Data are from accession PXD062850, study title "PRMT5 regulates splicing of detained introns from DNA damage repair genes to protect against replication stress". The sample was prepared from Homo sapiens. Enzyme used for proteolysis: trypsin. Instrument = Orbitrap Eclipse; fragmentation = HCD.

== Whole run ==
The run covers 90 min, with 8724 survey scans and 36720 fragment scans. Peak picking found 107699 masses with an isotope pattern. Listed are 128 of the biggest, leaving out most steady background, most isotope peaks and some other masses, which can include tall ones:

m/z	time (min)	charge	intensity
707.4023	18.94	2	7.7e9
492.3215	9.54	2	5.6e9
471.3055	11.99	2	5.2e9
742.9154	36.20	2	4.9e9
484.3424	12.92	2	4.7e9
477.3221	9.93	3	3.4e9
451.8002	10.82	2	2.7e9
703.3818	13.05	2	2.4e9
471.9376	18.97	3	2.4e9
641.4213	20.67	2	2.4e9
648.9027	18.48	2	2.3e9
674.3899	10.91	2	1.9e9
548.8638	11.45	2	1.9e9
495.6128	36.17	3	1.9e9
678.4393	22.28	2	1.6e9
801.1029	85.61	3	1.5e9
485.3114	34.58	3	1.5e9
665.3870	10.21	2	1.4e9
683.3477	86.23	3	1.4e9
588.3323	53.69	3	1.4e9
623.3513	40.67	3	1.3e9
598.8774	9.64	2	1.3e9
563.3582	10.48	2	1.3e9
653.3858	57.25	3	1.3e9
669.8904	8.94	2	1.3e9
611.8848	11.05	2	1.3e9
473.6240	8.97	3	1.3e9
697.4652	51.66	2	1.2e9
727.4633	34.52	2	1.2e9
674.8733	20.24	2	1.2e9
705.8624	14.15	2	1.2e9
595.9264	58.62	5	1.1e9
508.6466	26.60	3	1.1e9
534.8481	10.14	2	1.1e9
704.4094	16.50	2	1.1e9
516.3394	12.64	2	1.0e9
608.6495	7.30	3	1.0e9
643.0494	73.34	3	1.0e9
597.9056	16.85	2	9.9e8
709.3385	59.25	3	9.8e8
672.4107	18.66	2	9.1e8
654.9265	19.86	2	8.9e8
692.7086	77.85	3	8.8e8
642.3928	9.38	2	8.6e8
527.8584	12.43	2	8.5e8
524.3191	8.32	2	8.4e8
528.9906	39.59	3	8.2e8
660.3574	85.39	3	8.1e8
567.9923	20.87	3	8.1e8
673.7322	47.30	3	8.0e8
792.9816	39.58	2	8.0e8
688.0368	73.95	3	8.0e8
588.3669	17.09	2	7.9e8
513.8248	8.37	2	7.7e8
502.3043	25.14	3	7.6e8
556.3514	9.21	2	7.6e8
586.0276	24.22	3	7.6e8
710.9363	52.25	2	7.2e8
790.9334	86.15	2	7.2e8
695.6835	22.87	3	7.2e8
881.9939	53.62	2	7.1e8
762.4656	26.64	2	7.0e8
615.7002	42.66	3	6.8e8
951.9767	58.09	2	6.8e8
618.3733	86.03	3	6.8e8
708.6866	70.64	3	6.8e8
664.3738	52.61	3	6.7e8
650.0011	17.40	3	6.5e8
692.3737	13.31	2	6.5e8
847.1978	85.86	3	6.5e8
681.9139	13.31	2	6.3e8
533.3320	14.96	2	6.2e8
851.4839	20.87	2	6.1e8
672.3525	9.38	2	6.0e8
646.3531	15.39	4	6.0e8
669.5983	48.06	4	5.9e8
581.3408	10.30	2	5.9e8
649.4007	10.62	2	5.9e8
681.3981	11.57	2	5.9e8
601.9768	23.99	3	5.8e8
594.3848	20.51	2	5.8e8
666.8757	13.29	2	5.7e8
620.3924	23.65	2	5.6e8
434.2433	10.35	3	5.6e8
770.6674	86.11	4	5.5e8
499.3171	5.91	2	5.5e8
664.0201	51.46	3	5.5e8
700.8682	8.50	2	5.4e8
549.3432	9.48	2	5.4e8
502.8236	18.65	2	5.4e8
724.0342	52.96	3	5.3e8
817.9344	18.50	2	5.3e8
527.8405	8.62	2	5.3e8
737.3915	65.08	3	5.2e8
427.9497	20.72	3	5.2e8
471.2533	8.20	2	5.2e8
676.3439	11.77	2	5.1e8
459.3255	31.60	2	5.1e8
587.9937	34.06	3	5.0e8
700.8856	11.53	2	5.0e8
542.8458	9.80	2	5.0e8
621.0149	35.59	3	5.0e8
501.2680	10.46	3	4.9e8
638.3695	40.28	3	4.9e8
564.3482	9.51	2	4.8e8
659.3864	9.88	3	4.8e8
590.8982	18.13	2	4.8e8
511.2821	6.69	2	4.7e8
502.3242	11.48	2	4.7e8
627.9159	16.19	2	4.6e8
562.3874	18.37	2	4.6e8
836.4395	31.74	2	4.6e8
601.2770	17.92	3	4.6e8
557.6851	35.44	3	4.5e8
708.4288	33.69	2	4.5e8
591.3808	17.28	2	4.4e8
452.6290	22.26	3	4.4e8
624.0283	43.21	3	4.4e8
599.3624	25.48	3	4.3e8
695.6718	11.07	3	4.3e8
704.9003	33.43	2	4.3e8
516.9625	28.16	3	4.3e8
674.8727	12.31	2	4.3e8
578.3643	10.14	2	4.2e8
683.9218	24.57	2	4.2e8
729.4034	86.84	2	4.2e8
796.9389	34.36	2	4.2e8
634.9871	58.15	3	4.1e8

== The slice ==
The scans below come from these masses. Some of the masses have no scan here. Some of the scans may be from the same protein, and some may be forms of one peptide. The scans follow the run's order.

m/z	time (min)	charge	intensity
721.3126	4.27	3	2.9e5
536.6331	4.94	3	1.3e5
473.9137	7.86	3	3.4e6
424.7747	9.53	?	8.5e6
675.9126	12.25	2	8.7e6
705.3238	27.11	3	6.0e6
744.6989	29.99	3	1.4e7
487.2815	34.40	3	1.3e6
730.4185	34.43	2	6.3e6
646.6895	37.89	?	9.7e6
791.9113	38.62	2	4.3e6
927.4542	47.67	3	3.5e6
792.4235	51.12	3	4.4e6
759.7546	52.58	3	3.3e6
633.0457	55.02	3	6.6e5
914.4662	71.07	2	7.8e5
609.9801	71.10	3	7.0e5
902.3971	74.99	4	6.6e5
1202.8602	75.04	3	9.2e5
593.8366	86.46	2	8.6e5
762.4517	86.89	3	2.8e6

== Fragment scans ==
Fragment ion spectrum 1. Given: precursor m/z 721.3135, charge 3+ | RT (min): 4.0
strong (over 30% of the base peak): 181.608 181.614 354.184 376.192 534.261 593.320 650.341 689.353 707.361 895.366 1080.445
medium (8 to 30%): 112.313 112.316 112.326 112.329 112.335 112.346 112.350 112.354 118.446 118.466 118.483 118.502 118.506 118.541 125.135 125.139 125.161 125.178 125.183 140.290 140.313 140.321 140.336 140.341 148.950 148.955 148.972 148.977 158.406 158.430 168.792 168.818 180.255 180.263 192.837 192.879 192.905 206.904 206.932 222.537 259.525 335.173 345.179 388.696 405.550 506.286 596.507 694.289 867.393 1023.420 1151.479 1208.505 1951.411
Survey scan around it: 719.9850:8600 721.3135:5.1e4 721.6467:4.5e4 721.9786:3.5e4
Rank 1: [TMTpro]-SGGSGGC[Carbamidomethyl]SGAGGASNC[Carbamidomethyl]GTGSGR (near certain)
From: Signal peptidase complex subunit 2 (SPCS2, Q15005)
Fragment assignments: {"y4": 376.192, "y6": 534.261, "y7": 694.289, "y9": 895.366, "y11": 1023.420, "y12": 1080.445, "y13": 1151.479, "y14": 1208.505, "b3": 506.286, "b4": 593.320, "b5": 650.341, "b6": 707.361, "b7": 867.393, "b6-H2O": 689.353}

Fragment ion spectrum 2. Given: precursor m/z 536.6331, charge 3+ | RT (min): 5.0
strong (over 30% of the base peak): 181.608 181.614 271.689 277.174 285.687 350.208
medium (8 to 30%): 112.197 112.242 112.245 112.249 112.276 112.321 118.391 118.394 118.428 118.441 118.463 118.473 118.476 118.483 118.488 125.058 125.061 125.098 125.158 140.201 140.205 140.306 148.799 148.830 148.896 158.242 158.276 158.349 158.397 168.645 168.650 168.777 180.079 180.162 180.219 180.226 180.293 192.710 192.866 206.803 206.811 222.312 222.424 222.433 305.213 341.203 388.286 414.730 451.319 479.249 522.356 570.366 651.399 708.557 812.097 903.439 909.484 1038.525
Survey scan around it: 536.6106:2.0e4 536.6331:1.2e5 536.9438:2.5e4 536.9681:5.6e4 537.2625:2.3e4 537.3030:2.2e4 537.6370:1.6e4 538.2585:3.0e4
Rank 1: [TMTpro]-KHEEEEAK[TMTpro] (toss-up); else K[TMTpro]HEEEEAK[TMTpro] (long shot)
From: Proteasome subunit alpha type-4 (PSMA4, P25789), if the peptide is right
Fragment assignments, assuming the first: {"y1": 451.319, "y2": 522.356, "y3": 651.399, "y5": 909.484, "y6": 1038.525, "b2": 570.366, "b2²⁺": 285.687, "b3²⁺": 350.208, "b4²⁺": 414.730, "b5²⁺": 479.249, "b2-NH3²⁺": 277.174, "b3-H2O²⁺": 341.203, "cleaved tag": 305.213}

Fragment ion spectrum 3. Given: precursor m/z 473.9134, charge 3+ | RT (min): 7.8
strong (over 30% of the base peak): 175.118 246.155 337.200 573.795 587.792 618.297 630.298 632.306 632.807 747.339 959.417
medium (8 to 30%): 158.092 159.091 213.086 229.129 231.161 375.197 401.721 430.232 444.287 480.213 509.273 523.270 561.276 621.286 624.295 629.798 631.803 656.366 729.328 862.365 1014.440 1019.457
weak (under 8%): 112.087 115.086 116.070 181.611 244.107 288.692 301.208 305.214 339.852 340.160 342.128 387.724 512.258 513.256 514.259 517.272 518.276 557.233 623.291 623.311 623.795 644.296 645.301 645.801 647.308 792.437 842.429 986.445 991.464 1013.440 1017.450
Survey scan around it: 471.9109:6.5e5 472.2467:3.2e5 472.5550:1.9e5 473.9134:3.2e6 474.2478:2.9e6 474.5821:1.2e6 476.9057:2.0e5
Rank 1: [TMTpro]-RPDEGWEAR (near certain)
From: SUN domain-containing protein 2 (SUN2, Q9UH99)
Fragment assignments: {"y1": 175.118, "y2": 246.155, "y3": 375.197, "y4": 561.276, "y5": 618.297, "y6": 747.339, "y7": 862.365, "y8": 959.417, "y8²⁺": 480.213, "b1²⁺": 231.161, "b3²⁺": 337.200, "b4²⁺": 401.721, "b5²⁺": 430.232, "b6²⁺": 523.270, "b7²⁺": 587.792, "b8²⁺": 623.311, "y1-NH3": 158.092, "y2-NH3": 229.129, "y6-H2O": 729.328, "b3-NH3": 656.366, "b5-NH3": 842.429, "int. PD": 213.086, "int. GW": 244.107, "int. PDE": 342.128, "Imm-R-NH3": 112.087, "Imm-W": 159.091, "cleaved tag": 305.214}

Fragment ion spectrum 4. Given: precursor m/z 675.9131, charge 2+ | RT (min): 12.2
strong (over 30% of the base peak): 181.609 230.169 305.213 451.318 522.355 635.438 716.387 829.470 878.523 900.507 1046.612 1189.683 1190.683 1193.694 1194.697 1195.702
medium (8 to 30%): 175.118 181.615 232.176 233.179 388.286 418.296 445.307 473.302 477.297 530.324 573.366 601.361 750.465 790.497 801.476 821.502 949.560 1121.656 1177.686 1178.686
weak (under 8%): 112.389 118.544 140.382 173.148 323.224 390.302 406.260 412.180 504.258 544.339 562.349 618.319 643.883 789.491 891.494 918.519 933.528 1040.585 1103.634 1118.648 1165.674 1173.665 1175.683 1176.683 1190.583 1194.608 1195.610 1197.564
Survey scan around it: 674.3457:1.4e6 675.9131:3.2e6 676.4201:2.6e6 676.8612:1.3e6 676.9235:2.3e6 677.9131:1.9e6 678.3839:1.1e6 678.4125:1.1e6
Rank 1: [TMTpro]-PAGADLAK[TMTpro] (near certain)
From: Elongin-A (ELOA, Q14241)
Fragment assignments: {"y1": 451.318, "y2": 522.355, "y3": 635.438, "y4": 750.465, "y5": 821.502, "y6": 878.523, "y7": 949.560, "b2": 473.302, "b3": 530.324, "b4": 601.361, "b5": 716.387, "b6": 829.470, "b7": 900.507, "a2": 445.307, "a4": 573.366, "a6": 801.476, "cleaved tag": 305.213}

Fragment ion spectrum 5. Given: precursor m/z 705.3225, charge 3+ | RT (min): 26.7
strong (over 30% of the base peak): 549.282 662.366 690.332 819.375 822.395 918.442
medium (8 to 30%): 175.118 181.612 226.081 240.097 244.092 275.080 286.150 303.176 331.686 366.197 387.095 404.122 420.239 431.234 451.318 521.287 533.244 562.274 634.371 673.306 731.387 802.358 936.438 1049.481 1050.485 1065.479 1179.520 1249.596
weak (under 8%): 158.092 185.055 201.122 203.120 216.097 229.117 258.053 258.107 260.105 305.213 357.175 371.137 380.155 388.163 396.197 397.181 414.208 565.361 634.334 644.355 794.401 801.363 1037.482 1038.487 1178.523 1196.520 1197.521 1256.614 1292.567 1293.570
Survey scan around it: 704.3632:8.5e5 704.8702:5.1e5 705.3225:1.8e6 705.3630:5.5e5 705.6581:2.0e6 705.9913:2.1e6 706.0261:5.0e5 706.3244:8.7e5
Rank 1: [TMTpro]-DEIC[Carbamidomethyl]NEMVEQMQQR (near certain)
From: Kinesin-like protein KIF20A (KIF20A, O95235)
Fragment assignments: {"y1": 175.118, "y2": 303.176, "y3": 431.234, "y4": 562.274, "y5": 690.332, "y6": 819.375, "y7": 918.442, "y8": 1049.481, "y9": 1178.523, "y10": 1292.567, "b1": 420.239, "b2": 549.282, "b3": 662.366, "b4": 822.395, "b5": 936.438, "b6": 1065.479, "b7": 1196.520, "y1-NH3": 158.092, "y2-NH3": 286.150, "y3-NH3": 414.208, "y5-NH3": 673.306, "y6-H2O": 801.363, "b3-H2O": 644.355, "a2": 521.287, "a3": 634.371, "a4": 794.401, "a6": 1037.482, "int. VE-CO": 201.122, "int. NE-CO": 216.097, "int. NE-H2O": 226.081, "int. VE": 229.117, "int. EQ-H2O": 240.097, "int. NE": 244.092, "int. EQ": 258.107, "int. QM": 260.105, "int. C[Carbamidomethyl]N": 275.080, "int. VEQ": 357.175, "int. IC[Carbamidomethyl]N": 388.163, "int. C[Carbamidomethyl]NE": 404.122, "cleaved tag": 305.213, "a6 isotope": 1038.487, "b7 isotope": 1197.521}

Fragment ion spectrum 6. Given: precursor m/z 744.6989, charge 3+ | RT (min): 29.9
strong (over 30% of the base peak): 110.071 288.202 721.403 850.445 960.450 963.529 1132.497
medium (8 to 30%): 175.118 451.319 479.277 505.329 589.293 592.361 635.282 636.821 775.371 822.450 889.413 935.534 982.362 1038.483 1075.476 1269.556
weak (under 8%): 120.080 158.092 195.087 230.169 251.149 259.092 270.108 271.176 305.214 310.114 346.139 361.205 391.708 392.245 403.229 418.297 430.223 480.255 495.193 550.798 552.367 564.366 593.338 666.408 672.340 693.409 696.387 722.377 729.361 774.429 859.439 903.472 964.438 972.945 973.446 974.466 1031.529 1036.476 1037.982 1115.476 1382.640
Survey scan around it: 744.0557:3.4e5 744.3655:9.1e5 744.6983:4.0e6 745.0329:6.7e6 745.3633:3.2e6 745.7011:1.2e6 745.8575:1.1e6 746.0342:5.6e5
Rank 1: [TMTpro]-SSLEELHGDANWGEDLR (near certain)
From: SUN domain-containing protein 2 (SUN2, Q9UH99)
Fragment assignments: {"y1": 175.118, "y2": 288.202, "y3": 403.229, "y5": 589.293, "y6": 775.371, "y7": 889.413, "y8": 960.450, "y9": 1075.476, "y10": 1132.497, "y11": 1269.556, "y11²⁺": 635.282, "y12": 1382.640, "b1": 392.245, "b2": 479.277, "b3": 592.361, "b4": 721.403, "b5": 850.445, "b6": 963.529, "b7²⁺": 550.798, "b9²⁺": 636.821, "b10²⁺": 672.340, "b11²⁺": 729.361, "b15²⁺": 972.945, "y1-NH3": 158.092, "y2-NH3": 271.176, "y10-NH3": 1115.476, "b15-NH3²⁺": 964.438, "a3": 564.366, "a4": 693.409, "a5": 822.450, "a6": 935.534, "int. HG": 195.087, "int. LH": 251.149, "int. EE": 259.092, "int. HGD": 310.114, "Imm-H": 110.071, "cleaved tag": 305.214, "b15²⁺ isotope": 973.446}

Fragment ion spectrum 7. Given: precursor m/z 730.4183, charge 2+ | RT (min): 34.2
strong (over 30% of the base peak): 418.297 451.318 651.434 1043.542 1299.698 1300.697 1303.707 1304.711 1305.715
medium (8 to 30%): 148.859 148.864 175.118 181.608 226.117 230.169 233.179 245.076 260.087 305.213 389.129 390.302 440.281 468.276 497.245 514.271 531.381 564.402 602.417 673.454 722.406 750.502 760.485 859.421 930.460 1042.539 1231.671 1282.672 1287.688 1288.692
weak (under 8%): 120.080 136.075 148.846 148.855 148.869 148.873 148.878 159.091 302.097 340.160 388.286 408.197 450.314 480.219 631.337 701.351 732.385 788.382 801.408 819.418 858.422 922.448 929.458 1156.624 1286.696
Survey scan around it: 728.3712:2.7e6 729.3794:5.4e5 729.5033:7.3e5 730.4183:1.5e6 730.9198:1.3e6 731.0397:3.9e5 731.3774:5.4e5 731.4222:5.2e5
Rank 1: [TMTpro]-ILAASWPQNR (near certain)
From: DNA repair protein complementing XP-C cells (XPC, Q01831)
Fragment assignments: {"y1": 175.118, "y4": 514.271, "y7": 858.422, "y8": 929.458, "y9": 1042.539, "b1": 418.297, "b2": 531.381, "b3": 602.417, "b4": 673.454, "b5": 760.485, "y4-NH3": 497.245, "a1": 390.302, "Imm-W": 159.091, "cleaved tag": 305.213}

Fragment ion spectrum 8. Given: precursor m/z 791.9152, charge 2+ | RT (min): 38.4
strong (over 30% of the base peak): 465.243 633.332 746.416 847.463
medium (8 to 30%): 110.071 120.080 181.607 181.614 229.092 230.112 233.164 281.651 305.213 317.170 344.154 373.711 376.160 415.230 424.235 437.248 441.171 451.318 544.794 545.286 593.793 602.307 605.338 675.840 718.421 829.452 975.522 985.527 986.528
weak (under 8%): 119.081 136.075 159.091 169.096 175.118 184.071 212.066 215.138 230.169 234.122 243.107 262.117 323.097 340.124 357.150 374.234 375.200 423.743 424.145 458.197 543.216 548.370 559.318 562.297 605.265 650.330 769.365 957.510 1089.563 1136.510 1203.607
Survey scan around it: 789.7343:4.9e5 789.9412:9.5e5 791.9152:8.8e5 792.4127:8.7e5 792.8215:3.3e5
Rank 1: [TMTpro]-C[Carbamidomethyl]PAITQNNFLT (near certain)
From: Nuclear envelope integral membrane protein 1 (NEMP1, O14524)
Fragment assignments: {"b1": 465.243, "b2": 562.297, "b3": 633.332, "b4": 746.416, "b5": 847.463, "b6": 975.522, "b7": 1089.563, "b8": 1203.607, "y2-H2O": 215.138, "b5-H2O": 829.452, "b6-H2O": 957.510, "a1": 437.248, "a3": 605.338, "a4": 718.421, "int. PA": 169.096, "int. NN": 229.092, "int. TQ": 230.112, "int. NF-CO": 234.122, "int. QN": 243.107, "int. NF": 262.117, "int. TQN": 344.154, "int. QNN": 357.150, "int. NFL": 375.200, "int. NNF": 376.160, "int. TQNN": 458.197, "Imm-F": 120.080, "cleaved tag": 305.213}

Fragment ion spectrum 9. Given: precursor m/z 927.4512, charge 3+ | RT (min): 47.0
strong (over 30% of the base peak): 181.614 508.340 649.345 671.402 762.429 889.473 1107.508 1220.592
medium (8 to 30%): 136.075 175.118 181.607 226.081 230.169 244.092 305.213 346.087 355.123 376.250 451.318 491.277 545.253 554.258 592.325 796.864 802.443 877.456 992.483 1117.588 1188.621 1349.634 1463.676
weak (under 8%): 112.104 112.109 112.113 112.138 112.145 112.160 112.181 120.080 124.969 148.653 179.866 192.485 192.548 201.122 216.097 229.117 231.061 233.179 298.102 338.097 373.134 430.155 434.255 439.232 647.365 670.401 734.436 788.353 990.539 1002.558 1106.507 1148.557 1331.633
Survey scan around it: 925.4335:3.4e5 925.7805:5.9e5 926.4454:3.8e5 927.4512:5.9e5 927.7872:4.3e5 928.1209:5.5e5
Rank 1: [TMTpro]-ADTGLDDDIENEADISMYGK[TMTpro] (near certain)
From: Kinesin-like protein KIF20A (KIF20A, O95235)
Fragment assignments: {"y1": 451.318, "y2": 508.340, "y3": 671.402, "y4": 802.443, "y5": 889.473, "y6": 1002.558, "y7": 1117.588, "y8": 1188.621, "b1": 376.250, "b2": 491.277, "b3": 592.325, "b4": 649.345, "b5": 762.429, "b6": 877.456, "b7": 992.483, "b8": 1107.508, "b9": 1220.592, "b10": 1349.634, "b11": 1463.676, "b10-H2O": 1331.633, "a5": 734.436, "int. IS": 201.122, "int. EN-CO": 216.097, "int. EN-H2O": 226.081, "int. LD": 229.117, "int. DD": 231.061, "int. EN": 244.092, "int. DDD": 346.087, "int. ENE-H2O": 355.123, "int. ENE": 373.134, "int. NEAD": 430.155, "Imm-Y": 136.075, "cleaved tag": 305.213}

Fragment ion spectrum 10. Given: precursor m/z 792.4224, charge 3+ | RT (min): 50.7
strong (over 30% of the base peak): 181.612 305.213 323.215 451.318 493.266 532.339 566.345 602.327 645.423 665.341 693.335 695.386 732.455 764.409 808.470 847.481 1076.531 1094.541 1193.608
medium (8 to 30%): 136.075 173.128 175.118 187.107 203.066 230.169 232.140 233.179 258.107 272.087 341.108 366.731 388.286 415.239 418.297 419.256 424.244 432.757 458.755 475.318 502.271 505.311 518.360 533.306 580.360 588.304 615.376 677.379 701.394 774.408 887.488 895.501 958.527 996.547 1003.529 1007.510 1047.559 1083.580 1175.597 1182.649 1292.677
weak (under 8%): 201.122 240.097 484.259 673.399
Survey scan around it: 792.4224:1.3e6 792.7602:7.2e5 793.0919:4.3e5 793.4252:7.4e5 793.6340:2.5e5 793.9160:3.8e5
Rank 1: [TMTpro]-NLLSDC[Carbamidomethyl]SVVSTSLEDK[TMTpro] (near certain)
From: Kinesin-like protein KIF20A (KIF20A, O95235)
Fragment assignments: {"y1": 451.318, "y2": 566.345, "y3": 695.386, "y4": 808.470, "y5": 895.501, "y6": 996.547, "y7": 1083.580, "y8": 1182.649, "b1": 419.256, "b2": 532.339, "b3": 645.423, "b4": 732.455, "b5": 847.481, "b6": 1007.510, "b7": 1094.541, "b8": 1193.608, "b9": 1292.677, "y3-H2O": 677.379, "b7-H2O": 1076.531, "b8-H2O": 1175.597, "int. LS-CO": 173.128, "int. SV": 187.107, "int. LS": 201.122, "int. SD": 203.066, "cleaved tag": 305.213}

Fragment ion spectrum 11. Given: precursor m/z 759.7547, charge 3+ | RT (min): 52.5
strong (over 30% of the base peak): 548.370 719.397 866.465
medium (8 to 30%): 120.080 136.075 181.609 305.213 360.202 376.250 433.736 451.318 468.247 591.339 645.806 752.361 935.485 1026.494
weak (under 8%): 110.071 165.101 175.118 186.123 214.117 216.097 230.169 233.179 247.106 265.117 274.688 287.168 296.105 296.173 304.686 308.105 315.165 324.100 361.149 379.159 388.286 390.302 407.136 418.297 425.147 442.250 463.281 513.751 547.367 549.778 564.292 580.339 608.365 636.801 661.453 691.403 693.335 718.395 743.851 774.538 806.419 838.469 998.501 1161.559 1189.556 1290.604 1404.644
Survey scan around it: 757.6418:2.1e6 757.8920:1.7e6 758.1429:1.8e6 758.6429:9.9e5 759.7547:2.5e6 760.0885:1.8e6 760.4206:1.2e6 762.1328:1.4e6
Rank 1: [TMTpro]-ASQQFC[Carbamidomethyl]YTNVLIPK[TMTpro] (near certain)
From: Nuclear envelope integral membrane protein 1 (NEMP1, O14524)
Fragment assignments: {"y1": 451.318, "y2": 548.370, "y2²⁺": 274.688, "y3": 661.453, "y4": 774.538, "b1": 376.250, "b2": 463.281, "b3": 591.339, "b4": 719.397, "b5": 866.465, "b6": 1026.494, "b7": 1189.556, "b8": 1290.604, "b9": 1404.644, "a4": 691.403, "a5": 838.469, "a6": 998.501, "a7": 1161.559, "int. NV-CO": 186.123, "int. NV": 214.117, "int. SQ": 216.097, "int. YT-H2O": 247.106, "int. YT": 265.117, "int. C[Carbamidomethyl]Y-CO": 296.105, "int. FC[Carbamidomethyl]": 308.105, "int. TNV": 315.165, "int. C[Carbamidomethyl]Y": 324.100, "int. YTN-H2O": 361.149, "int. YTN": 379.159, "int. C[Carbamidomethyl]YT-H2O": 407.136, "int. C[Carbamidomethyl]YT": 425.147, "Imm-F": 120.080, "Imm-Y": 136.075, "cleaved tag": 305.213}

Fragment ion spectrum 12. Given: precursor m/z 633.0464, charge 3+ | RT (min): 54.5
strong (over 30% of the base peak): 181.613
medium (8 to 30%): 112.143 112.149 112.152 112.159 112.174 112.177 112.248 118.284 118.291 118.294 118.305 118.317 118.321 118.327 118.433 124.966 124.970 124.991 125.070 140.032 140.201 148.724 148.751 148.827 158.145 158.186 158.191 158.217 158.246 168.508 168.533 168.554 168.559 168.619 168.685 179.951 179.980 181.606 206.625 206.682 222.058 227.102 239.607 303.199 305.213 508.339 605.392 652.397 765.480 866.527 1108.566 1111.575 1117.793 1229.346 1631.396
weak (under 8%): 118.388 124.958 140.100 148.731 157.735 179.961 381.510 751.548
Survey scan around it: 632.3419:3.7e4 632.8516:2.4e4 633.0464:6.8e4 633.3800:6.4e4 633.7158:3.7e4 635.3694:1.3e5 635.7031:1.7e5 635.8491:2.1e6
Rank 1: [TMTpro]-TFVLTPELSPGK[TMTpro] (very likely)
From: Mdm2-binding protein (MTBP, Q96DY7)
Fragment assignments: {"y2": 508.339, "y3": 605.392, "y3²⁺": 303.199, "b3": 652.397, "b4": 765.480, "b5": 866.527, "cleaved tag": 305.213}

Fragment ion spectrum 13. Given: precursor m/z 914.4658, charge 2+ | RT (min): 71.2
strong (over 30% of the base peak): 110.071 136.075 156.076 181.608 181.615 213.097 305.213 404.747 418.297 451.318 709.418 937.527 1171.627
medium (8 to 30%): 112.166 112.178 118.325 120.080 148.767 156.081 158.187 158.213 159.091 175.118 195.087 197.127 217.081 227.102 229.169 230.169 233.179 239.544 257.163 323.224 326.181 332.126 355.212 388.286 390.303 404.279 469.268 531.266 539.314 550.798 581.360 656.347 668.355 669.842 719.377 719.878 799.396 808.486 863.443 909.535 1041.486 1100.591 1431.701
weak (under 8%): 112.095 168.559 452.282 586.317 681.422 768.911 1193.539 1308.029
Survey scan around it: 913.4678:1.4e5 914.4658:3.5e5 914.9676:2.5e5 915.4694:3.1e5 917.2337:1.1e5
Rank 1: [TMTpro]-LYQVEYAMEAIGH (near certain)
From: Proteasome subunit alpha type-4 (PSMA4, P25789)
Fragment assignments: {"y1": 156.076, "y2": 213.097, "y3": 326.181, "b1": 418.297, "b2": 581.360, "b3": 709.418, "b4": 808.486, "b5": 937.527, "b6": 1100.591, "b7": 1171.627, "b9": 1431.701, "y2-H2O": 195.087, "a1": 390.303, "a3": 681.422, "a5": 909.535, "int. AME": 332.126, "Imm-H": 110.071, "Imm-Y": 136.075, "cleaved tag": 305.213}

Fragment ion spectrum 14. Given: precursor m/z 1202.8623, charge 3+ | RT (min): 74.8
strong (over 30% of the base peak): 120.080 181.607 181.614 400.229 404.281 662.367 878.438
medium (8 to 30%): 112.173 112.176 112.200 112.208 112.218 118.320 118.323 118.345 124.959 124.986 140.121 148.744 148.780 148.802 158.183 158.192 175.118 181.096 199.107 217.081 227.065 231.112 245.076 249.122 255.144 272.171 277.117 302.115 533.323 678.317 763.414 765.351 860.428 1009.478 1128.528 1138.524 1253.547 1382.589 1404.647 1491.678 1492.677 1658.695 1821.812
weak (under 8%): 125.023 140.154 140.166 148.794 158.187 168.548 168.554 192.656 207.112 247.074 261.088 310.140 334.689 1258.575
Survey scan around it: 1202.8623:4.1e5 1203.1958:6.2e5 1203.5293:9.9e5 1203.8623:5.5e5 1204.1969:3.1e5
Rank 1: [TMTpro]-VEETDMEDEFEQPTMSFESYLSYDQPR (very likely); else [TMTpro]-VEETDMEDEFEQPTMSFESLYSYDQPR (long shot)
From: Elongin-A (ELOA, Q14241)
Fragment assignments, assuming the first: {"y1": 175.118, "y2": 272.171, "y3": 400.229, "y5": 678.317, "y6": 765.351, "y9": 1128.528, "y11": 1404.647, "y12": 1491.678, "b1": 404.281, "b2": 533.323, "b3": 662.367, "b4": 763.414, "b5": 878.438, "b6": 1009.478, "b7": 1138.524, "b8": 1253.547, "b9": 1382.589, "b11": 1658.695, "y2-NH3": 255.144, "b5-H2O": 860.428, "int. PT-H2O": 181.096, "int. PT": 199.107, "int. TD": 217.081, "int. ED-H2O": 227.065, "int. ED": 245.076, "int. DM": 247.074, "int. EF-CO": 249.122, "int. ME": 261.088, "int. EF": 277.117, "Imm-F": 120.080, "y12 isotope": 1492.677}

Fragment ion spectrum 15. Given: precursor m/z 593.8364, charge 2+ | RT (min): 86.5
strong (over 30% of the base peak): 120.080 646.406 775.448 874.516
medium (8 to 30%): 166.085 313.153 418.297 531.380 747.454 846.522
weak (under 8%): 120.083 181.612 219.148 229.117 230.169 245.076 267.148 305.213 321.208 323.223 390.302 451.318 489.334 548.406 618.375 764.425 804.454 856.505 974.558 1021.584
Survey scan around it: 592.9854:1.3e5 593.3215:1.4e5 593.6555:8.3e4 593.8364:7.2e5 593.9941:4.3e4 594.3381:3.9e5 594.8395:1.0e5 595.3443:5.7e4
Rank 1: [TMTpro]-LLDEVFF (near certain)
From: Proteasome subunit alpha type-4 (PSMA4, P25789) (or a close relative)
Fragment assignments: {"y1": 166.085, "y2": 313.153, "b1": 418.297, "b2": 531.380, "b3": 646.406, "b4": 775.448, "b5": 874.516, "b6": 1021.584, "b5-H2O": 856.505, "a1": 390.302, "a4": 747.454, "a5": 846.522, "int. LD": 229.117, "int. DE": 245.076, "Imm-F": 120.080, "cleaved tag": 305.213}

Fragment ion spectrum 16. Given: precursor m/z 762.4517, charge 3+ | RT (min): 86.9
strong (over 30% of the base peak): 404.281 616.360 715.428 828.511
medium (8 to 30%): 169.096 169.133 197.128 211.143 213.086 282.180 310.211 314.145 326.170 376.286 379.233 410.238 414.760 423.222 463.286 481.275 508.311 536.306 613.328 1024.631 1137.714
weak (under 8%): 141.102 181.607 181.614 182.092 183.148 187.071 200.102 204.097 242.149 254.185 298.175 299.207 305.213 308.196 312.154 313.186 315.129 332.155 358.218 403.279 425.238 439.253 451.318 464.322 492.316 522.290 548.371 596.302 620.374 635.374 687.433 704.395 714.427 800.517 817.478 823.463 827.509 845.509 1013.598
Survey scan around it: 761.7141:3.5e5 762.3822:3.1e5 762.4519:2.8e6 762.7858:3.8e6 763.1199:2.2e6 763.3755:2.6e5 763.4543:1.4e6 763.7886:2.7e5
Rank 1: [TMTpro]-VPDVLPVLPDLPLPAIQAN (near certain)
From: Elongin-A (ELOA, Q14241)
Fragment assignments: {"y2": 204.097, "y3": 332.155, "y6": 613.328, "y8": 823.463, "b1": 404.281, "b3": 616.360, "b4": 715.428, "b5": 828.511, "b7": 1024.631, "b8": 1137.714, "y2-NH3": 187.071, "y3-H2O": 314.145, "y3-NH3": 315.129, "y6-NH3": 596.302, "a1": 376.286, "a4": 687.433, "a5": 800.517, "int. PA-CO": 141.102, "int. PA": 169.096, "int. PV-CO": 169.133, "int. LP-CO": 183.148, "int. PV": 197.128, "int. QA": 200.102, "int. LP": 211.143, "int. PD": 213.086, "int. IQ": 242.149, "int. LPA": 282.180, "int. PLP": 308.196, "int. VLP": 310.211, "int. PDV": 312.154, "int. AIQ": 313.186, "int. LPD": 326.170, "int. PLPA": 379.233, "int. PAIQ": 410.238, "int. PDLP": 423.222, "int. PDVL": 425.238, "int. LPDL": 439.253, "int. PAIQA": 481.275, "int. PLPAI": 492.316, "int. PDVLP": 522.290, "int. PDLPL": 536.306, "int. PLPAIQ": 620.374, "int. PVLPDL": 635.374, "cleaved tag": 305.213}

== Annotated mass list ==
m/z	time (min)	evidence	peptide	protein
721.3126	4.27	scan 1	[TMTpro]-SGGSGGC[Carbamidomethyl]SGAGGASNC[Carbamidomethyl]GTGSGR	SPCS2
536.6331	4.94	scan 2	[TMTpro]-KHEEEEAK[TMTpro] (only a guess)	PSMA4, if the peptide is right
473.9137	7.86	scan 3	[TMTpro]-RPDEGWEAR	SUN2
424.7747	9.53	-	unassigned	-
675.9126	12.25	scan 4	[TMTpro]-PAGADLAK[TMTpro]	ELOA
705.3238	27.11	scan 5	[TMTpro]-DEIC[Carbamidomethyl]NEMVEQMQQR	KIF20A
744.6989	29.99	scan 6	[TMTpro]-SSLEELHGDANWGEDLR	SUN2
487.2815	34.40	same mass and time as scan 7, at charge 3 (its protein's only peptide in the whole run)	[TMTpro]-ILAASWPQNR	XPC (rests on one peptide)
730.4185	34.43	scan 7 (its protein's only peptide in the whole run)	[TMTpro]-ILAASWPQNR	XPC (rests on one peptide)
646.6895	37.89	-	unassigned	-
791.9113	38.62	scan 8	[TMTpro]-C[Carbamidomethyl]PAITQNNFLT	NEMP1
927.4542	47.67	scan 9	[TMTpro]-ADTGLDDDIENEADISMYGK[TMTpro]	KIF20A
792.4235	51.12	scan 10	[TMTpro]-NLLSDC[Carbamidomethyl]SVVSTSLEDK[TMTpro]	KIF20A
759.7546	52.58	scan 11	[TMTpro]-ASQQFC[Carbamidomethyl]YTNVLIPK[TMTpro]	NEMP1
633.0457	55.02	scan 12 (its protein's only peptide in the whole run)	[TMTpro]-TFVLTPELSPGK[TMTpro]	MTBP (rests on one peptide)
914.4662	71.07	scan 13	[TMTpro]-LYQVEYAMEAIGH	PSMA4
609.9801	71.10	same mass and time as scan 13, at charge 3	[TMTpro]-LYQVEYAMEAIGH	PSMA4
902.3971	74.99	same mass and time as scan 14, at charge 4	[TMTpro]-VEETDMEDEFEQPTMSFESYLSYDQPR	ELOA
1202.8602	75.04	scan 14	[TMTpro]-VEETDMEDEFEQPTMSFESYLSYDQPR	ELOA
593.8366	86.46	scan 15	[TMTpro]-LLDEVFF	PSMA4 (or a close relative)
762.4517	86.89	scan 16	[TMTpro]-VPDVLPVLPDLPLPAIQAN	ELOA

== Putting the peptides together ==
- Scans 3 and 6: 2 peptides of SUN domain-containing protein 2 (SUN2, Q9UH99). These scans cover residues 84-100 and 256-264 of its 717 residues.
- Scans 4, 14 and 16: 3 peptides of Elongin-A (ELOA, Q14241). These scans cover residues 391-417, 465-472 and 476-494 of its 772 residues.
- Scans 5, 9 and 10: 3 peptides of Kinesin-like protein KIF20A (KIF20A, O95235). These scans cover residues 38-53, 541-560 and 590-603 of its 890 residues.
- Scans 8 and 11: 2 peptides of Nuclear envelope integral membrane protein 1 (NEMP1, O14524). These scans cover residues 62-75 and 434-444 of its 444 residues.
- Scans 13 and 15: 2 peptides of Proteasome subunit alpha type-4 (PSMA4, P25789). These scans cover residues 18-30 and 55-61 of its 261 residues. 1 of the peptides could also come from a close relative. Scan 2 may belong here too.